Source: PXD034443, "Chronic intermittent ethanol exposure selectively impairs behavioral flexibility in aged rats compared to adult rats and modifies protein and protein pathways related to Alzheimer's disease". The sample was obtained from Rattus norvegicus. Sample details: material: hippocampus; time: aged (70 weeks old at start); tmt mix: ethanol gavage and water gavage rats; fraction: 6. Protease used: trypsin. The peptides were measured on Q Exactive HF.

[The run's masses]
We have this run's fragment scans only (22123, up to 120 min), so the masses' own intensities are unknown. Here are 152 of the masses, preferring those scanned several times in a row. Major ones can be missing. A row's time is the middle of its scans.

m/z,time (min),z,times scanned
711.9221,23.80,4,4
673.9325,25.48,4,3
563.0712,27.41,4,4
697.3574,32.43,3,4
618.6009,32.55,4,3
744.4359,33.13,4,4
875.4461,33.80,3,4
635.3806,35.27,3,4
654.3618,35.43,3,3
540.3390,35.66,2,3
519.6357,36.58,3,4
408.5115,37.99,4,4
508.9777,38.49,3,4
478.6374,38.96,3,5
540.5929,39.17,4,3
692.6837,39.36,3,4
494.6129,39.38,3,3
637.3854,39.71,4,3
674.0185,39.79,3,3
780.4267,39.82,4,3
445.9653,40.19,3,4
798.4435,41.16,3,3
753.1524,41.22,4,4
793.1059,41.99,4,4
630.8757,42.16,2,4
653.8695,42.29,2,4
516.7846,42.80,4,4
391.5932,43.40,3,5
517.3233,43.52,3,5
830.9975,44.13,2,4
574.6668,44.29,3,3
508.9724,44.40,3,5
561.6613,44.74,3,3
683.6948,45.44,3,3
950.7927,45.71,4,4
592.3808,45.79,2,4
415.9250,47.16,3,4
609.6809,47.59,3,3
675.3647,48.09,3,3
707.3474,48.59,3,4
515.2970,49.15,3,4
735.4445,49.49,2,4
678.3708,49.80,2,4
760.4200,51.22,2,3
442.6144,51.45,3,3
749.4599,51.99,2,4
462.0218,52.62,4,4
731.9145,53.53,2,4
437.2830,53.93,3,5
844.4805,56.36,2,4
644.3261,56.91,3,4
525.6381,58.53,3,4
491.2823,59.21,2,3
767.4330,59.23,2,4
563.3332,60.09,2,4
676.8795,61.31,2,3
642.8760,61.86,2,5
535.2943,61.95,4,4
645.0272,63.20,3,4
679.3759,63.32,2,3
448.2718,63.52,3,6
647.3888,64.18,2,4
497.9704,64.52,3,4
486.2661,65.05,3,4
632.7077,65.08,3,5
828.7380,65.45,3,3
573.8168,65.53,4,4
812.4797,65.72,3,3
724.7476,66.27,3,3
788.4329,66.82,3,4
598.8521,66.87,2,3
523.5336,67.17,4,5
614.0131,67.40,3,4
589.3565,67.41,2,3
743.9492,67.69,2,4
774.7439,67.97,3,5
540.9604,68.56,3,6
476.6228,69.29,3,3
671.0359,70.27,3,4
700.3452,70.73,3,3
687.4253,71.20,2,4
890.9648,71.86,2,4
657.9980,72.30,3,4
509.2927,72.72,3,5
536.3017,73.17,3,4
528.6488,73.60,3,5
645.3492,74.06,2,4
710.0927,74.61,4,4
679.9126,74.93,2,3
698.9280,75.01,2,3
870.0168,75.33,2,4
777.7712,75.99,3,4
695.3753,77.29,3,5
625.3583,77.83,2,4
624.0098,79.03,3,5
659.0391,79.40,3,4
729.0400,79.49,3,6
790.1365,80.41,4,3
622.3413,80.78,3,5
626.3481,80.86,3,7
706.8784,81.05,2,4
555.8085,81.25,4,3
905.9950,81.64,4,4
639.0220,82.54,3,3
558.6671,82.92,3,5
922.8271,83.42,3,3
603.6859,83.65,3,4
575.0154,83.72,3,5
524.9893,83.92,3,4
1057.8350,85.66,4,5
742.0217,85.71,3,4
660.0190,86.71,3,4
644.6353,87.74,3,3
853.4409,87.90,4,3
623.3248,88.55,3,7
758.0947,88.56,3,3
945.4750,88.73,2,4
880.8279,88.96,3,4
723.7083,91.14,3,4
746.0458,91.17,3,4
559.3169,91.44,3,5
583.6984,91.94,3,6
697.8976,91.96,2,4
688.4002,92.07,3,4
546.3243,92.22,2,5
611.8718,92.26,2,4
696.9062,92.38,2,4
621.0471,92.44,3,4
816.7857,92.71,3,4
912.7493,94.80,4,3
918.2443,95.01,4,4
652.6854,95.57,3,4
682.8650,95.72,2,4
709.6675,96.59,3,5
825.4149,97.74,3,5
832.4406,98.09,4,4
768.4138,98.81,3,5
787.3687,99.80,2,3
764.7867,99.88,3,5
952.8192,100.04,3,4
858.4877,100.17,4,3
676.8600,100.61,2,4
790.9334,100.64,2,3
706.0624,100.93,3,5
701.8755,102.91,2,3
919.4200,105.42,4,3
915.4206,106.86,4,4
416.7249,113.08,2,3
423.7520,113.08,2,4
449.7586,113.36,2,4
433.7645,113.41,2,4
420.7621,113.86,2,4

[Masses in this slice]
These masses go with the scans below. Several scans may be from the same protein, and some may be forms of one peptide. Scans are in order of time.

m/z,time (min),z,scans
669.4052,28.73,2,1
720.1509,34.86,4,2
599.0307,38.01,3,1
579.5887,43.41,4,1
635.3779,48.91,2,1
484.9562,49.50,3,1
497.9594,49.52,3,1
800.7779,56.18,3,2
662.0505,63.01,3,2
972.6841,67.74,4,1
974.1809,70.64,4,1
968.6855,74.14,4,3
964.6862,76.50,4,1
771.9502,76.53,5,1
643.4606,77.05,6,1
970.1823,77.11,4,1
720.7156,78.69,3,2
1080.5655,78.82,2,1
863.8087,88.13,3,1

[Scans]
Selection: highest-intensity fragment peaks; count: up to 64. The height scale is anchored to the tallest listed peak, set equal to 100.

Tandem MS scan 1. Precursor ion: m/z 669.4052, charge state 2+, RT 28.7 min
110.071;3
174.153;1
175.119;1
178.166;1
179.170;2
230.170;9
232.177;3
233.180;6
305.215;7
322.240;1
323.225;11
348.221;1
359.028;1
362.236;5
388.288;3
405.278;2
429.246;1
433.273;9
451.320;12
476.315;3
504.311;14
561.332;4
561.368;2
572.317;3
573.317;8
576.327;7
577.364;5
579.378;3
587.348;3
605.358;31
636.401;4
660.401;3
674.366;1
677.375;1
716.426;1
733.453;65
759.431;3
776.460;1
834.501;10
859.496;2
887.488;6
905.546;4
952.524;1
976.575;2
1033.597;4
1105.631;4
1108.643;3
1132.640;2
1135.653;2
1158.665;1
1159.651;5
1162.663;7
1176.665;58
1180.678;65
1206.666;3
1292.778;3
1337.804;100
Labelled peaks: 305.215 (intact tag), 362.236 (b1), 405.278 (a2), 433.273 (b2), 451.320 (y1), 476.315 (a3), 504.311 (b3), 561.368 (y2-H2O), 577.364 (a4), 579.378 (y2), 587.348 (b4-H2O), 605.358 (b4), 636.401 (y3), 660.401 (precursor-H2O^2), 716.426 (y4-NH3), 733.453 (y4), 759.431 (b6), 834.501 (y5), 859.496 (a7), 887.488 (b7), 905.546 (y6), 976.575 (y7), 1337.804 (precursor)
Interpretation: [TMTpro]-GAATPGQK[TMTpro] (almost certain, 99%)

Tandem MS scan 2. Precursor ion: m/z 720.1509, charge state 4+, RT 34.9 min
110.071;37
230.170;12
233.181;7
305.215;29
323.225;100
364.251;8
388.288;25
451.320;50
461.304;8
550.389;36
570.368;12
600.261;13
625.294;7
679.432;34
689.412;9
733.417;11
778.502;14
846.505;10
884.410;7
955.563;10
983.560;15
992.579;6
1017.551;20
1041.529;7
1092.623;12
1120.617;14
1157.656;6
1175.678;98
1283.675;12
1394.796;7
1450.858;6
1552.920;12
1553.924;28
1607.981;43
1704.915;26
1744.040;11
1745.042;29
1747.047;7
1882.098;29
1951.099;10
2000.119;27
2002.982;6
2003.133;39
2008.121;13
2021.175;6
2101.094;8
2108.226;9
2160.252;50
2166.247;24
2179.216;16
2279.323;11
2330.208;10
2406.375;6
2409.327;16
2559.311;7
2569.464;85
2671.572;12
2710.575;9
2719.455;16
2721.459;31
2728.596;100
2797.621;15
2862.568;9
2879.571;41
Labelled peaks: 110.071 (imm. H), 305.215 (intact tag), 451.320 (y1), 550.389 (y2), 600.261 (b3), 679.432 (y3), 778.502 (y4), 884.410 (b6), 1157.656 (y9-NH3), 1744.040 (y11), 2108.226 (y14)
Interpretation: [TMTpro]-C[Trioxidation]GSLGNIHHK[TMTpro]PGGGQVEVK[TMTpro] (about even, 40%)

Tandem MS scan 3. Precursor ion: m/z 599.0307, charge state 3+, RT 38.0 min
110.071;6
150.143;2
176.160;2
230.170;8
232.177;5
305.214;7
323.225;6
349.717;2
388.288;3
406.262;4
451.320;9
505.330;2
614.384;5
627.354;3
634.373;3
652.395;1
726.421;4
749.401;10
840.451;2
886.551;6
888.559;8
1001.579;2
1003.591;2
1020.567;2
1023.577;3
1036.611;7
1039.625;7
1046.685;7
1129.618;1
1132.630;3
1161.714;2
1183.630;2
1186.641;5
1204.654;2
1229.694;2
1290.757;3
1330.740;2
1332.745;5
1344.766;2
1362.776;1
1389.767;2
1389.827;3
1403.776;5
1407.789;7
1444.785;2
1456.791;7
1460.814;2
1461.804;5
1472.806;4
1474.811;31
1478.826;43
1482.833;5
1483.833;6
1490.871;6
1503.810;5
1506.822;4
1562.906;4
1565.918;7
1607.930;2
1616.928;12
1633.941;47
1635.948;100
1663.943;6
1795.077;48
Labelled peaks: 305.214 (intact tag), 406.262 (b1), 451.320 (y1), 505.330 (b2), 614.384 (y2), 634.373 (b3), 749.401 (b4), 1046.685 (y3), 1161.714 (y4), 1290.757 (y5), 1344.766 (b6), 1389.827 (y6), 1795.077 (precursor)
Interpretation: [TMTpro]-TVEDK[TMTpro]YK[TMTpro] (highly likely, 90%)

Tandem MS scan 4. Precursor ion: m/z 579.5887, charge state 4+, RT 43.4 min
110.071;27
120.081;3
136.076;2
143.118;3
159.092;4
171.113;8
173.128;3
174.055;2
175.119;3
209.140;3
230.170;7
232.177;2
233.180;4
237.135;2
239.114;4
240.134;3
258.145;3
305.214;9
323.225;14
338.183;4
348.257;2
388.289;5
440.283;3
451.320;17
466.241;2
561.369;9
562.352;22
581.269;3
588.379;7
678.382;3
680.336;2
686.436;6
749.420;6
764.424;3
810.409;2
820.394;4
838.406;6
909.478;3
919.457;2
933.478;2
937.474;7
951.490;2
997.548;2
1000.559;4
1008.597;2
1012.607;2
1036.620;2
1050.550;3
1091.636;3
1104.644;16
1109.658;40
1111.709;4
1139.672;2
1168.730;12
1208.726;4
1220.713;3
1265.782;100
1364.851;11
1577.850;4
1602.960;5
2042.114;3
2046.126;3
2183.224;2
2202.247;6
Labelled peaks: 110.071 (imm. H), 143.118 (a2), 171.113 (b2), 209.140 (internal HV-CO), 237.135 (internal HV), 239.114 (internal TH), 240.134 (b3-H2O), 258.145 (b3), 305.214 (intact tag), 338.183 (internal THV), 451.320 (y1), 466.241 (internal NITH), 933.478 (b9-H2O), 951.490 (b9), 1050.550 (b10), 1111.709 (y5), 1168.730 (y6), 1265.782 (y7), 1364.851 (y8), 1602.960 (y10), 2202.247 (y16)
Interpretation: IGSLDNITHVPGGGNK[TMTpro]K[TMTpro] (almost certain, 99%)

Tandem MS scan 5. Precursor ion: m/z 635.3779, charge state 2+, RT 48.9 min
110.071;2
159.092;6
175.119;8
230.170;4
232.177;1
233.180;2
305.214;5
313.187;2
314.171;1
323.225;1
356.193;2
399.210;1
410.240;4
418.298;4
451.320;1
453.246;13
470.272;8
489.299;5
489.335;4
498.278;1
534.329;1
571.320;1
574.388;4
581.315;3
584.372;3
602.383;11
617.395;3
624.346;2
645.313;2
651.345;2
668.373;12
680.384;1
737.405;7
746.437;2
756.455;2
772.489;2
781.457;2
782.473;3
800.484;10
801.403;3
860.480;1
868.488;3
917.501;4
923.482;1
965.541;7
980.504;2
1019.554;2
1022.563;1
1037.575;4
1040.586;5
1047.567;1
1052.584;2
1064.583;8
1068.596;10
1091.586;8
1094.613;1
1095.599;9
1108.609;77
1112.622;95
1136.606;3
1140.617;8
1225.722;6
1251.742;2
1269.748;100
Labelled peaks: 175.119 (y1), 305.214 (intact tag), 356.193 (y3-NH3), 453.246 (y4-NH3), 470.272 (y4), 489.299 (b2), 571.320 (y5), 574.388 (a3), 584.372 (b3-H2O), 602.383 (b3), 651.345 (y6-NH3), 668.373 (y6), 772.489 (a5), 781.457 (y7), 782.473 (b5-H2O), 800.484 (b5), 868.488 (y8), 1269.748 (precursor)
Interpretation: [TMTpro]-PSLPTPPTR (almost certain, 99%)

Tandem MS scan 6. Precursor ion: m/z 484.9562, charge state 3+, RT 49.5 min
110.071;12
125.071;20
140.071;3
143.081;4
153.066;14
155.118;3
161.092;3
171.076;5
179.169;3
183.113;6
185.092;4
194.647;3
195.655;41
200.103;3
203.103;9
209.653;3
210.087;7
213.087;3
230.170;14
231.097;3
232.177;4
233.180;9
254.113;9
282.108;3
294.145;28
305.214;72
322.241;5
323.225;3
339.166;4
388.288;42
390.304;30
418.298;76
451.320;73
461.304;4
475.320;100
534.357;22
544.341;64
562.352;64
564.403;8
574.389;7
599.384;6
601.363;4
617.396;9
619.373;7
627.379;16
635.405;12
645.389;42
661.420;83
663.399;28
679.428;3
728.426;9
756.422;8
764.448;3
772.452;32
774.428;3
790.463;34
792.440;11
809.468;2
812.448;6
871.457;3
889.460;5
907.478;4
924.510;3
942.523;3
Labelled peaks: 203.103 (internal TE-CO), 213.087 (internal TE-H2O), 231.097 (internal TE), 305.214 (intact tag), 390.304 (a1), 418.298 (b1), 451.320 (y1), 475.320 (b2), 534.357 (a3), 544.341 (b3-H2O), 562.352 (b3), 564.403 (y2), 635.405 (a4), 645.389 (b4-H2O), 661.420 (y3), 663.399 (b4), 764.448 (a5), 772.452 (y4-H2O), 774.428 (b5-H2O), 790.463 (y4), 792.440 (b5), 889.460 (b6)
Interpretation: [TMTpro]-IGSTEN[Ammonia-loss]LK[TMTpro] (highly likely, 90%)

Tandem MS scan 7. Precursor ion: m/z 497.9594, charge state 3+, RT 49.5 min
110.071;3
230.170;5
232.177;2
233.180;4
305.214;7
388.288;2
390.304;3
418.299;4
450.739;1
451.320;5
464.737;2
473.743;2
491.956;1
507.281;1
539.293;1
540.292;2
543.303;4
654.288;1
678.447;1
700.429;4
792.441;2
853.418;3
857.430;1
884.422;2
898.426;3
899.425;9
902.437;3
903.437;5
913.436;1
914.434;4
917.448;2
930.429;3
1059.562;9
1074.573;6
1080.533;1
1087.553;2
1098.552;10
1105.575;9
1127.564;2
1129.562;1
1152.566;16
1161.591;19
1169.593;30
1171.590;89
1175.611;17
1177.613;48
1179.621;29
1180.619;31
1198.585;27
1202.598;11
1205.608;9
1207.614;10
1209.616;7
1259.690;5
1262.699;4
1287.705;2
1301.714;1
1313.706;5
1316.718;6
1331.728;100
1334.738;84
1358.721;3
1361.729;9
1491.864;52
Labelled peaks: none made
Interpretation: not identified

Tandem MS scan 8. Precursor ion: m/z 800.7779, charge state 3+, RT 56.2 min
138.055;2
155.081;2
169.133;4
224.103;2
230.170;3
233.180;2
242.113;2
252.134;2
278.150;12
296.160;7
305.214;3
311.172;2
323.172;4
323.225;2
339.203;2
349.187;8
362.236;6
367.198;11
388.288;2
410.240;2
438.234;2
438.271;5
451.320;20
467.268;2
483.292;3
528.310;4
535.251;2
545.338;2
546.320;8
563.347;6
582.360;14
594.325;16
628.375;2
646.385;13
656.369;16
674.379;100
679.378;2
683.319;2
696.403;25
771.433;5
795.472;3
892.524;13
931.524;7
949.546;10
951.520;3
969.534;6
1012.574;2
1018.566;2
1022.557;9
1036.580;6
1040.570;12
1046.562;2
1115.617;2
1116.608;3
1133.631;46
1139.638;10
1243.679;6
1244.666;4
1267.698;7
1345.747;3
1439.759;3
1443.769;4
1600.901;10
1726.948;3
Labelled peaks: 155.081 (internal GP), 224.103 (internal PSG-H2O), 242.113 (internal PSG), 278.150 (internal PPT-H2O), 296.160 (internal PPT), 305.214 (intact tag), 311.172 (internal PVN), 323.172 (internal QPP), 362.236 (b1), 367.198 (internal PPTA), 438.234 (internal PSGPV), 451.320 (y1), 528.310 (b3-H2O), 546.320 (b3), 582.360 (y2), 594.325 (internal PPTAVQ), 646.385 (a4), 656.369 (b4-H2O), 674.379 (b4), 679.378 (y3-NH3), 696.403 (y3), 771.433 (b5), 795.472 (y4), 892.524 (y5), 949.546 (y6), 951.520 (b7-H2O), 969.534 (b7), 1012.574 (a8), 1018.566 (y7-H2O), 1022.557 (b8-H2O), 1036.580 (y7), 1040.570 (b8), 1115.617 (y8-H2O), 1116.608 (y8-NH3), 1133.631 (y8), 1139.638 (b9), 1243.679 (y9-H2O), 1244.666 (y9-NH3), 1267.698 (b10), 1726.948 (y14)
Interpretation: [TMTpro]-GPSQPPTAVQPSGPVNMK[TMTpro] (almost certain, 99%)

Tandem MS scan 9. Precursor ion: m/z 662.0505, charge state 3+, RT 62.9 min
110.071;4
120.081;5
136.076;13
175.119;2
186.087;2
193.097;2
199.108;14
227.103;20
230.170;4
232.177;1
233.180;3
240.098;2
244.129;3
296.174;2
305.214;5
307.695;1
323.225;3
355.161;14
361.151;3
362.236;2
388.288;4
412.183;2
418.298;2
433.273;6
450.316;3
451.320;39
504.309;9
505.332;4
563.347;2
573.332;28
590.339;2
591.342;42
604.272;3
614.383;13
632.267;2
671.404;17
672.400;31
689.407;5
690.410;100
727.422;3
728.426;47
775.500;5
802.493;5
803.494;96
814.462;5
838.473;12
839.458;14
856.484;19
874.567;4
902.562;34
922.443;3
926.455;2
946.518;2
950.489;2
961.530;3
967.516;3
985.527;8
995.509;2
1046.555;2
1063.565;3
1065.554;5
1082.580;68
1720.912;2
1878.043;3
Labelled peaks: 136.076 (imm. Y), 186.087 (internal QG), 199.108 (internal PE-CO), 227.103 (internal PE), 305.214 (intact tag), 307.695 (y2^2), 355.161 (internal PEQ), 362.236 (b1), 412.183 (internal PEQG), 433.273 (b2), 451.320 (y1), 504.309 (b3), 563.347 (a4), 573.332 (b4-H2O), 591.342 (b4), 614.383 (y2), 632.267 (internal PEQGGY), 671.404 (y3), 672.400 (b5-H2O), 690.410 (b5), 728.426 (y4), 775.500 (a6), 803.494 (b6), 839.458 (y5-NH3), 856.484 (y5), 874.567 (a7), 902.562 (b7), 967.516 (y6-H2O), 985.527 (y6), 1065.554 (y7-NH3), 1082.580 (y7)
Interpretation: [TMTpro]-GAASVLVPEQGGYK[TMTpro] (almost certain, 99%)

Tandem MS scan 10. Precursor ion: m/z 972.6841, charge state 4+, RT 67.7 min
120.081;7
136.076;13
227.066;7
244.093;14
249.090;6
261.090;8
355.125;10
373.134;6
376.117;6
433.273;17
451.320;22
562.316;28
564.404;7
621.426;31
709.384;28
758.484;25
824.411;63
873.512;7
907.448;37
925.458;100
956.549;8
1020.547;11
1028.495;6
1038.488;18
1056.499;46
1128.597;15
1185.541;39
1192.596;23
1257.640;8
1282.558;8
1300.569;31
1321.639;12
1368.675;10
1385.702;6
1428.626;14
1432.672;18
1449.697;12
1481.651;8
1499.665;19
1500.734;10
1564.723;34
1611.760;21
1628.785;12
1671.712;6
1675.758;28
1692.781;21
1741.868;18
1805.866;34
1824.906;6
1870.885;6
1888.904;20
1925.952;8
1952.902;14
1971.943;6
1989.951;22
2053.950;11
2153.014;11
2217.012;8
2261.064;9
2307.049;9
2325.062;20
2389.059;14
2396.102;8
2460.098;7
Labelled peaks: 120.081 (imm. F), 136.076 (imm. Y), 244.093 (internal DQ), 249.090 (internal TM[Oxidation]), 261.090 (internal ME), 355.125 (internal EDQ-H2O), 373.134 (internal EDQ), 376.117 (internal MED), 433.273 (b1), 451.320 (y1), 562.316 (b2), 564.404 (y2), 621.426 (y3), 709.384 (b3), 758.484 (y4), 824.411 (b4), 873.512 (y5), 907.448 (b5-H2O), 925.458 (b5), 956.549 (y6-CH4SO), 1020.547 (y6), 1038.488 (b6-H2O), 1056.499 (b6), 1128.597 (y8-CH4SO), 1185.541 (b7), 1192.596 (y8), 1257.640 (y9-CH4SO), 1282.558 (b8-H2O), 1300.569 (b8), 1321.639 (y9), 1385.702 (y10-CH4SO), 1428.626 (b9), 1432.672 (y10-NH3), 1449.697 (y10), 1481.651 (b10-H2O), 1499.665 (b10), 1500.734 (y11-CH4SO), 1564.723 (y11), 1628.785 (y12-CH4SO), 1671.712 (b12), 1675.758 (y12-NH3), 1692.781 (y12), 1741.868 (y13-CH4SO), 1805.866 (y13), 1888.904 (y14-CH4SO), 1952.902 (y14), 1989.951 (y15-CH4SO), 2053.950 (y15), 2153.014 (y16-CH4SO), 2217.012 (y16), 2325.062 (y18-CH4SO), 2389.059 (y18), 2396.102 (y19-CH4SO), 2460.098 (y19)
Interpretation: [TMTpro]-QEFDTMEDQAGDYTM[Oxidation]LQDQEGDM[Oxidation]DHGLK[TMTpro] (almost certain, 99%)

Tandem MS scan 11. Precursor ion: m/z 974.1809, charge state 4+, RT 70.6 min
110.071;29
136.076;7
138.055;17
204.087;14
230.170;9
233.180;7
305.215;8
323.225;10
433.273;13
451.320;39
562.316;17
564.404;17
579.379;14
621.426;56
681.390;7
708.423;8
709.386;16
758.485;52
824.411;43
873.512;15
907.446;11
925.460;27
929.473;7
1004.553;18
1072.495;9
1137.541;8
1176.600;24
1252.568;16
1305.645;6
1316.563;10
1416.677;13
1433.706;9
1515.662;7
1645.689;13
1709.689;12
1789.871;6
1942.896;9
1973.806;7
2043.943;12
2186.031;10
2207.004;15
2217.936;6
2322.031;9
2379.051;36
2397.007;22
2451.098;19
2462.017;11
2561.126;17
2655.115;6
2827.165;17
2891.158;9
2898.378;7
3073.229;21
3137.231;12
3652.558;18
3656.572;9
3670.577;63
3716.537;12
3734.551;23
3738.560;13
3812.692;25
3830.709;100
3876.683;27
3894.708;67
Against scan 10, this peptide measures about 5.99 Da heavier. The peaks in common include scan 10's b3, b4, b5, y1, y2, y3, y4 and y5.
Labelled peaks: 110.071 (imm. H), 136.076 (imm. Y), 305.215 (intact tag), 433.273 (b1), 451.320 (y1), 562.316 (b2), 564.404 (y2), 621.426 (y3), 681.390 (a3), 709.386 (b3), 758.485 (y4), 824.411 (b4), 873.512 (y5), 907.446 (b5-H2O), 925.460 (b5), 1004.553 (y6), 1072.495 (b6), 1137.541 (b7-CH4SO), 1176.600 (y8), 1252.568 (b8-CH4SO), 1305.645 (y9), 1316.563 (b8), 1416.677 (y10-NH3), 1433.706 (y10), 1515.662 (b10), 1645.689 (b12-CH4SO), 1709.689 (b12), 1789.871 (y13), 1973.806 (b14), 2217.936 (b16), 2322.031 (y17), 2379.051 (y18), 2397.007 (b18-CH4SO), 2561.126 (y20-NH3)
Interpretation: [TMTpro]-QEFDTM[Oxidation]EDQAGDYTMLQDQEGDMDHGLK[TMTpro], carrying a sodium ion in place of a proton (+21.982 Da) at an undetermined site (highly likely, 90%)

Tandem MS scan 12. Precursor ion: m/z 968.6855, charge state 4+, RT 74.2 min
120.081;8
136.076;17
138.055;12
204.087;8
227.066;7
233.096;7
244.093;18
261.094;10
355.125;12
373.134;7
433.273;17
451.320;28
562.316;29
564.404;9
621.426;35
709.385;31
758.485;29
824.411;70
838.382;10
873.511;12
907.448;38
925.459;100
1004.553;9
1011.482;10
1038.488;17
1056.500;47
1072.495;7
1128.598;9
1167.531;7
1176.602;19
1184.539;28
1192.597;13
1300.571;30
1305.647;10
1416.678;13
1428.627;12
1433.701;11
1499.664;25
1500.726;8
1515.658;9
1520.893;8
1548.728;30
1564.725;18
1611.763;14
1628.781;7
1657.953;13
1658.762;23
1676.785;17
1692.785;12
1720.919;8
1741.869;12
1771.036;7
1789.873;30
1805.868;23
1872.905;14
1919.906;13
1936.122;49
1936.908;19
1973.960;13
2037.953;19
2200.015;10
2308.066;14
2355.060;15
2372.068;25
Relative to scan 10, this peptide measures about 15.99 Da lighter. Shared peaks include scan 10's b8, b9, b10, y1, y2, y3, y4 and y5. Moved by the same mass: that scan's y6 to 1004.553, y8 to 1176.602, y9 to 1305.647, y10 to 1433.701, y11 to 1548.728.
Labelled peaks: 120.081 (imm. F), 136.076 (imm. Y), 233.096 (internal TM), 244.093 (internal DQ), 355.125 (internal EDQ-H2O), 373.134 (internal EDQ), 433.273 (b1), 451.320 (y1), 562.316 (b2), 564.404 (y2), 621.426 (y3), 709.385 (b3), 758.485 (y4), 824.411 (b4), 873.511 (y5), 907.448 (b5-H2O), 925.459 (b5), 1004.553 (y6), 1038.488 (b6-H2O), 1056.500 (b6), 1167.531 (b7-H2O), 1176.602 (y8), 1300.571 (b8), 1305.647 (y9), 1416.678 (y10-NH3), 1428.627 (b9), 1433.701 (y10), 1499.664 (b10), 1515.658 (y24-H2O^2), 1548.728 (y11), 1676.785 (y12), 1789.873 (y13), 1872.905 (y14-CH4SO), 1936.908 (y14), 1973.960 (y15-CH4SO), 2037.953 (y15), 2355.060 (y18-H2O)
Interpretation: [TMTpro]-QEFDTMEDQAGDYTM[Oxidation]LQDQEGDMDHGLK[TMTpro] (almost certain, 99%)

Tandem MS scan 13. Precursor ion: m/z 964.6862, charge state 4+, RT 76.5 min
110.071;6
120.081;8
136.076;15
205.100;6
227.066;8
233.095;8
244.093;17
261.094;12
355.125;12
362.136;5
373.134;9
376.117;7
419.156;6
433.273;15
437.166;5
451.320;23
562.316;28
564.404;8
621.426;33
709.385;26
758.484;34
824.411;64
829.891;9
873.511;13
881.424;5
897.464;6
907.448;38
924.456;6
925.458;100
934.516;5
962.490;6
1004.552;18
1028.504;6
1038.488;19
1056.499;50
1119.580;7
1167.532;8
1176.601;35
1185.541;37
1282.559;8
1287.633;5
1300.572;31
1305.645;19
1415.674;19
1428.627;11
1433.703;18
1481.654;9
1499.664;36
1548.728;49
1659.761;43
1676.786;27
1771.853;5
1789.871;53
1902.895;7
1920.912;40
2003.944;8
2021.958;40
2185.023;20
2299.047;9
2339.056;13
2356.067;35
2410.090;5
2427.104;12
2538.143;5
Relative to scan 12, the neutral mass is about 16.00 Da lighter. The peaks in common include that scan's y5, y6, y8, y9, y10, y11, y12 and y13. Shifted by that mass: that scan's y14 to 1920.912, y15 to 2021.958.
Labelled peaks: 110.071 (imm. H), 120.081 (imm. F), 136.076 (imm. Y), 205.100 (internal TM-CO), 233.095 (internal TM), 244.093 (internal DQ), 355.125 (internal EDQ-H2O), 362.136 (internal TME), 373.134 (internal EDQ), 376.117 (internal MED), 433.273 (b1), 437.166 (internal GDYT), 451.320 (y1), 562.316 (b2), 564.404 (y2), 621.426 (y3), 709.385 (b3), 758.484 (y4), 824.411 (b4), 829.891 (y12-H2O^2), 873.511 (y5), 897.464 (a5), 907.448 (b5-H2O), 925.458 (b5), 1004.552 (y6), 1028.504 (a6), 1038.488 (b6-H2O), 1056.499 (b6), 1119.580 (y7), 1167.532 (b7-H2O), 1176.601 (y8), 1185.541 (b7), 1282.559 (b8-H2O), 1287.633 (y9-H2O), 1300.572 (b8), 1305.645 (y9), 1428.627 (b9), 1433.703 (y10), 1481.654 (b10-H2O), 1499.664 (b10), 1548.728 (y11), 1659.761 (y12-NH3), 1676.786 (y12), 1771.853 (y13-H2O), 1789.871 (y13), 1902.895 (y14-H2O), 1920.912 (y14), 2003.944 (y15-H2O), 2021.958 (y15), 2185.023 (y16), 2339.056 (y18-H2O), 2410.090 (y19-H2O), 2538.143 (y20-H2O)
Interpretation: [TMTpro]-QEFDTMEDQAGDYTMLQDQEGDMDHGLK[TMTpro] (almost certain, 99%)

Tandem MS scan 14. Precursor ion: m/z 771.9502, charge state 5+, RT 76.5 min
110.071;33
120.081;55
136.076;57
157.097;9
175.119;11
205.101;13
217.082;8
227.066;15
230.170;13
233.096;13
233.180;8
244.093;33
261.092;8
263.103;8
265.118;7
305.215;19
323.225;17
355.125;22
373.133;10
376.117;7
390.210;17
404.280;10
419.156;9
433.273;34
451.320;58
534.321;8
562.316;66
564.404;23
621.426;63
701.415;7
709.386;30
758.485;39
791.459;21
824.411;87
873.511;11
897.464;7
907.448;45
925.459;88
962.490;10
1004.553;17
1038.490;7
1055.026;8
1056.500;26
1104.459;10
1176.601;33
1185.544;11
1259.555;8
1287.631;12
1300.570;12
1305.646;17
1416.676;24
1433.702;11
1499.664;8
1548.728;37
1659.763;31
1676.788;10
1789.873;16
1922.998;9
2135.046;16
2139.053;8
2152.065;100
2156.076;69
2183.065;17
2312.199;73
Same neutral mass as scan 13, in a different charge state and at about the same time. The peaks in common include that scan's y5, y6, y8, y9, y10, y11, y12 and y13.
Labelled peaks: 110.071 (imm. H), 120.081 (imm. F), 136.076 (imm. Y), 205.101 (internal TM-CO), 217.082 (internal DT), 233.096 (internal TM), 244.093 (internal DQ), 261.092 (internal ME), 263.103 (internal FD), 265.118 (internal YT), 305.215 (intact tag), 355.125 (internal EDQ-H2O), 373.133 (internal EDQ), 376.117 (internal MED), 433.273 (b1), 451.320 (y1), 534.321 (a2), 562.316 (b2), 564.404 (y2), 621.426 (y3), 709.386 (b3), 758.485 (y4), 824.411 (b4), 873.511 (y5), 897.464 (a5), 907.448 (b5-H2O), 925.459 (b5), 1004.553 (y6), 1038.490 (b6-H2O), 1056.500 (b6), 1176.601 (y8), 1185.544 (b7), 1287.631 (y9-H2O), 1300.570 (b8), 1305.646 (y9), 1416.676 (y10-NH3), 1433.702 (y10), 1499.664 (b10), 1548.728 (y11), 1659.763 (y12-NH3), 1676.788 (y12), 1789.873 (y13)
Interpretation: [TMTpro]-QEFDTMEDQAGDYTMLQDQEGDMDHGLK[TMTpro] (almost certain, 99%)

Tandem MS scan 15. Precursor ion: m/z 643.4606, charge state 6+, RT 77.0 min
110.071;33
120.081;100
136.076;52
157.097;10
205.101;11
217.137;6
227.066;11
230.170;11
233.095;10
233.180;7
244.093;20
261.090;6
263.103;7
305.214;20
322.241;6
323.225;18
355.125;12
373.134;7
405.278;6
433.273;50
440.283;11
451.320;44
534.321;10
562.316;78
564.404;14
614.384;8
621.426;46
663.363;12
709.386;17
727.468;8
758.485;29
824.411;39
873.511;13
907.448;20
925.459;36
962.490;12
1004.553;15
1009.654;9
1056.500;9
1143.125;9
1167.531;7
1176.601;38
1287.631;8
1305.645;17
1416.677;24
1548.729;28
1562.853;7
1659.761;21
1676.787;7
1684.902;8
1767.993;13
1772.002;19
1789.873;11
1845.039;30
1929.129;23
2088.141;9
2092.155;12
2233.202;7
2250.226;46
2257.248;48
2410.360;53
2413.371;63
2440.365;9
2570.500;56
The same neutral mass as scan 13, in a different charge state. The peaks in common include scan 13's y4, y5, y6, y8, y9, y11, y12 and y13.
Labelled peaks: 110.071 (imm. H), 120.081 (imm. F), 136.076 (imm. Y), 205.101 (internal TM-CO), 233.095 (internal TM), 244.093 (internal DQ), 261.090 (internal ME), 263.103 (internal FD), 305.214 (intact tag), 355.125 (internal EDQ-H2O), 373.134 (internal EDQ), 405.278 (a1), 433.273 (b1), 451.320 (y1), 534.321 (a2), 562.316 (b2), 564.404 (y2), 621.426 (y3), 709.386 (b3), 758.485 (y4), 824.411 (b4), 873.511 (y5), 907.448 (b5-H2O), 925.459 (b5), 1004.553 (y6), 1056.500 (b6), 1167.531 (b7-H2O), 1176.601 (y8), 1287.631 (y9-H2O), 1305.645 (y9), 1416.677 (y10-NH3), 1548.729 (y11), 1659.761 (y12-NH3), 1676.787 (y12), 1789.873 (y13)
Interpretation: [TMTpro]-QEFDTMEDQAGDYTMLQDQEGDMDHGLK[TMTpro] (almost certain, 99%)

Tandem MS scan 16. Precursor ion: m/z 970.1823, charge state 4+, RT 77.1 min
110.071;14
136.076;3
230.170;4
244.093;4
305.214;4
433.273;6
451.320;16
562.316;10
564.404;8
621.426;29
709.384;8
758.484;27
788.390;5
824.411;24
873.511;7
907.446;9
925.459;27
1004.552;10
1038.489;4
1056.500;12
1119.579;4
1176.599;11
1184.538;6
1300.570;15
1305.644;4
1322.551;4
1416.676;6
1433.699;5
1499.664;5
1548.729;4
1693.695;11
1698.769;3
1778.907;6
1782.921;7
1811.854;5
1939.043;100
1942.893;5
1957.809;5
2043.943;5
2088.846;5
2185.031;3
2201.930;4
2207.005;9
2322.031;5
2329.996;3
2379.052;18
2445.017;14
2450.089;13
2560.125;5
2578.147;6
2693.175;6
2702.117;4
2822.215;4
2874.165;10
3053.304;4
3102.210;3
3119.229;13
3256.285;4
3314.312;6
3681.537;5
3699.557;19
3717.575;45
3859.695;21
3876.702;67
Against scan 11, this peptide measures about 15.99 Da lighter. The peaks in common include scan 11's y4, y5, y6, y8, y9, y10, y17 and y18. Shifted by that mass: scan 11's b6 to 1056.500, b8 to 1300.570, b10 to 1499.664, b12 to 1693.695, b14 to 1957.809.
Labelled peaks: 110.071 (imm. H), 136.076 (imm. Y), 244.093 (internal DQ), 305.214 (intact tag), 433.273 (b1), 451.320 (y1), 562.316 (b2), 564.404 (y2), 621.426 (y3), 709.384 (b3), 758.484 (y4), 824.411 (b4), 873.511 (y5), 907.446 (b5-H2O), 925.459 (b5), 1004.552 (y6), 1038.489 (b6-H2O), 1056.500 (b6), 1119.579 (y7), 1176.599 (y8), 1300.570 (b8), 1305.644 (y9), 1416.676 (y10-NH3), 1433.699 (y10), 1499.664 (b10), 1548.729 (y11), 1693.695 (b12), 1957.809 (b14), 2088.846 (b15), 2185.031 (y16), 2201.930 (b16), 2322.031 (y17), 2329.996 (b17), 2379.052 (y18), 2445.017 (b18), 2450.089 (y19), 2560.125 (y20-H2O), 2578.147 (y20), 2693.175 (y21), 2702.117 (b20), 2822.215 (y22), 2874.165 (b22), 3102.210 (b24-H2O), 3314.312 (b26)
Interpretation: [TMTpro]-QEFDTMEDQAGDYTMLQDQEGDMDHGLK[TMTpro], carrying a sodium ion in place of a proton (+21.982 Da) at an undetermined site (highly likely, 90%)

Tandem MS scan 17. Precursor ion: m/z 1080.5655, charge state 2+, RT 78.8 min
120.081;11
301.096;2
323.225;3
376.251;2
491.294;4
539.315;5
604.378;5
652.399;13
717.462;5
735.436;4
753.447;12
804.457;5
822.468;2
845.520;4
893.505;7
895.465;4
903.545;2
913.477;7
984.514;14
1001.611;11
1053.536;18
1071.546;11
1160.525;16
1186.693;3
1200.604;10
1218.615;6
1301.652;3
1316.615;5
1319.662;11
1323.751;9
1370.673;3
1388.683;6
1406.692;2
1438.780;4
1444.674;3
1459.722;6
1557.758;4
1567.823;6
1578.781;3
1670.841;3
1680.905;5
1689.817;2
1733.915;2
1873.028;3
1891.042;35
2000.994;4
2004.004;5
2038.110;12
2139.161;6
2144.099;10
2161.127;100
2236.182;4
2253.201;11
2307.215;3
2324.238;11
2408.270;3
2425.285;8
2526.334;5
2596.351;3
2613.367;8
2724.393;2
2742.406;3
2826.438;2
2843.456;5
Labelled peaks: 491.294 (b1), 604.378 (b2), 717.462 (b3), 845.520 (b4), 1001.611 (b6)
Interpretation: [TMTpro]-WLLQGVPAGTAEEEEAR (highly likely, 90%)

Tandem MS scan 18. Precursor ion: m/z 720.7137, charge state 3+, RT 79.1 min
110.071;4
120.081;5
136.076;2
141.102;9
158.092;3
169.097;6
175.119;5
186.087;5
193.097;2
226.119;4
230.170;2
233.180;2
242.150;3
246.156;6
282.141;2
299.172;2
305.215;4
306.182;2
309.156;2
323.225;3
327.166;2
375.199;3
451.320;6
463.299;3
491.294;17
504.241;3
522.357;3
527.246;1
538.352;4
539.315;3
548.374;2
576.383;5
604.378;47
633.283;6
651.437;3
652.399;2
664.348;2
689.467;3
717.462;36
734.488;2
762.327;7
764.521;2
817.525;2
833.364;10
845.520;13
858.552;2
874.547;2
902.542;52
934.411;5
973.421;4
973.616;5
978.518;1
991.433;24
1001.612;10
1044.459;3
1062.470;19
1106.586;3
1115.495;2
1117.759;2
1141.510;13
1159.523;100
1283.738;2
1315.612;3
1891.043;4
Same neutral mass as scan 17, at another charge and at about the same time. The peaks in common include that scan's b1, b2, b3, b4 and b6.
Labelled peaks: 141.102 (internal PA-CO), 158.092 (y1-NH3), 169.097 (internal PA), 175.119 (y1), 186.087 (internal QG), 226.119 (internal PAG), 242.150 (internal LQ), 246.156 (y2), 299.172 (internal LQG), 305.215 (intact tag), 327.166 (internal PAGT), 375.199 (y3), 463.299 (a1), 491.294 (b1), 504.241 (y4), 527.246 (internal PAGTAE), 576.383 (a2), 604.378 (b2), 633.283 (y5), 689.467 (a3), 717.462 (b3), 762.327 (y6), 817.525 (a4), 833.364 (y7), 845.520 (b4), 874.547 (a5), 902.542 (b5), 934.411 (y8), 973.421 (y9-H2O), 973.616 (a6), 991.433 (y9), 1001.612 (b6), 1044.459 (y10-H2O), 1062.470 (y10), 1141.510 (y11-H2O), 1159.523 (y11), 1315.612 (y13)
Interpretation: [TMTpro]-WLLQGVPAGTAEEEEAR (almost certain, 99%)

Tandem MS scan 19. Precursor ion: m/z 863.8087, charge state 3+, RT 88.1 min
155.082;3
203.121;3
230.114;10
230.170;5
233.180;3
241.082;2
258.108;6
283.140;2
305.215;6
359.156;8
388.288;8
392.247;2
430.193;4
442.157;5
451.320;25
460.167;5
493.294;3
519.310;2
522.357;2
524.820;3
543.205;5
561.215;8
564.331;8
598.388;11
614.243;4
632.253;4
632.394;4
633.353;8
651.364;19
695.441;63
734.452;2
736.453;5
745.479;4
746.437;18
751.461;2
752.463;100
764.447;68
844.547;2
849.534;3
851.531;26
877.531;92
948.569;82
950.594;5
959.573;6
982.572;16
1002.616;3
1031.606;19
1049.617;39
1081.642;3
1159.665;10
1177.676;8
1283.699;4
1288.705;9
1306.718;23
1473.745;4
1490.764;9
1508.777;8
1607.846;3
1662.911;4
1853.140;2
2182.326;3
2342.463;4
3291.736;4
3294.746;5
Labelled peaks: 155.082 (internal GP), 230.114 (internal TQ), 258.108 (internal QE), 305.215 (intact tag), 359.156 (internal TQE), 392.247 (b1), 430.193 (internal ATQE), 451.320 (y1), 460.167 (internal QESD), 493.294 (b2), 564.331 (b3), 598.388 (y2), 633.353 (b4-H2O), 651.364 (b4), 695.441 (y3), 734.452 (y4-H2O), 736.453 (a5), 746.437 (b5-H2O), 752.463 (y4), 764.447 (b5), 849.534 (a6), 851.531 (y5), 877.531 (b6), 948.569 (b7), 982.572 (y6), 1031.606 (b8-H2O), 1049.617 (b8), 1081.642 (y7), 1159.665 (b9-H2O), 1177.676 (b9), 1283.699 (y9), 1288.705 (b10-H2O), 1306.718 (b10), 1490.764 (b12-H2O), 1508.777 (b12), 1607.846 (b13)
Interpretation: [TMTpro]-STASLLATQESDVMVGPFK[TMTpro] (almost certain, 99%)

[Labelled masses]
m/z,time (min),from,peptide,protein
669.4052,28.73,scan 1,[TMTpro]-GAATPGQK[TMTpro],Mapt
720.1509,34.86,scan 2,[TMTpro]-C[Trioxidation]GSLGNIHHK[TMTpro]PGGGQVEVK[TMTpro] (only a guess),"Mapt, if the peptide is right"
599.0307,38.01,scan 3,[TMTpro]-TVEDK[TMTpro]YK[TMTpro],Traf3
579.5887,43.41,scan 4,IGSLDNITHVPGGGNK[TMTpro]K[TMTpro],Mapt
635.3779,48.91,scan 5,[TMTpro]-PSLPTPPTR,Mapt
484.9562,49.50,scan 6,[TMTpro]-IGSTEN[Ammonia-loss]LK[TMTpro],Mapt
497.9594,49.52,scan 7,unassigned,-
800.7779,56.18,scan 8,[TMTpro]-GPSQPPTAVQPSGPVNMK[TMTpro],Pakap
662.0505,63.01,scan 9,[TMTpro]-GAASVLVPEQGGYK[TMTpro],Traf3
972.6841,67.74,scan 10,[TMTpro]-QEFDTMEDQAGDYTM[Oxidation]LQDQEGDM[Oxidation]DHGLK[TMTpro],Mapt
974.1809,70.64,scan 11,"[TMTpro]-QEFDTM[Oxidation]EDQAGDYTMLQDQEGDMDHGLK[TMTpro], carrying a sodium ion in place of a proton (+21.982 Da) at an undetermined site",Mapt
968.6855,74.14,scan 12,[TMTpro]-QEFDTMEDQAGDYTM[Oxidation]LQDQEGDMDHGLK[TMTpro],Mapt
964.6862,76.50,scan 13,[TMTpro]-QEFDTMEDQAGDYTMLQDQEGDMDHGLK[TMTpro],Mapt
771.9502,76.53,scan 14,[TMTpro]-QEFDTMEDQAGDYTMLQDQEGDMDHGLK[TMTpro],Mapt
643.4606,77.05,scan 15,[TMTpro]-QEFDTMEDQAGDYTMLQDQEGDMDHGLK[TMTpro],Mapt
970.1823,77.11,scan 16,"[TMTpro]-QEFDTMEDQAGDYTMLQDQEGDMDHGLK[TMTpro] plus a sodium ion in place of a proton (+21.982 Da), site not determined",Mapt
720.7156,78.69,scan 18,[TMTpro]-WLLQGVPAGTAEEEEAR,Pakap
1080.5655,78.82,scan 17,[TMTpro]-WLLQGVPAGTAEEEEAR,Pakap
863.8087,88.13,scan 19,[TMTpro]-STASLLATQESDVMVGPFK[TMTpro],Pakap

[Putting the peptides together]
- Scans 1, 4, 5, 6, 10, 11, 12, 13, 14, 15 and 16: 5 peptides of Microtubule-associated protein tau (Mapt, P19332). These scans cover residues 6-33, 467-474, 524-532, 571-578 and 665-681 of its 752 residues. Scan 2 may belong here too.
- Scans 3 and 9: 2 peptides of TNF receptor-associated factor (Traf3, A0A0G2K7X2). These scans cover residues 69-82 and 88-94 of its 610 residues.
- Scans 8, 17, 18 and 19: 3 peptides of Paralemmin A kinase anchor protein (Pakap, A0A8I6A5A3). These scans cover residues 52-68, 1094-1111 and 1131-1149 of its 1299 residues.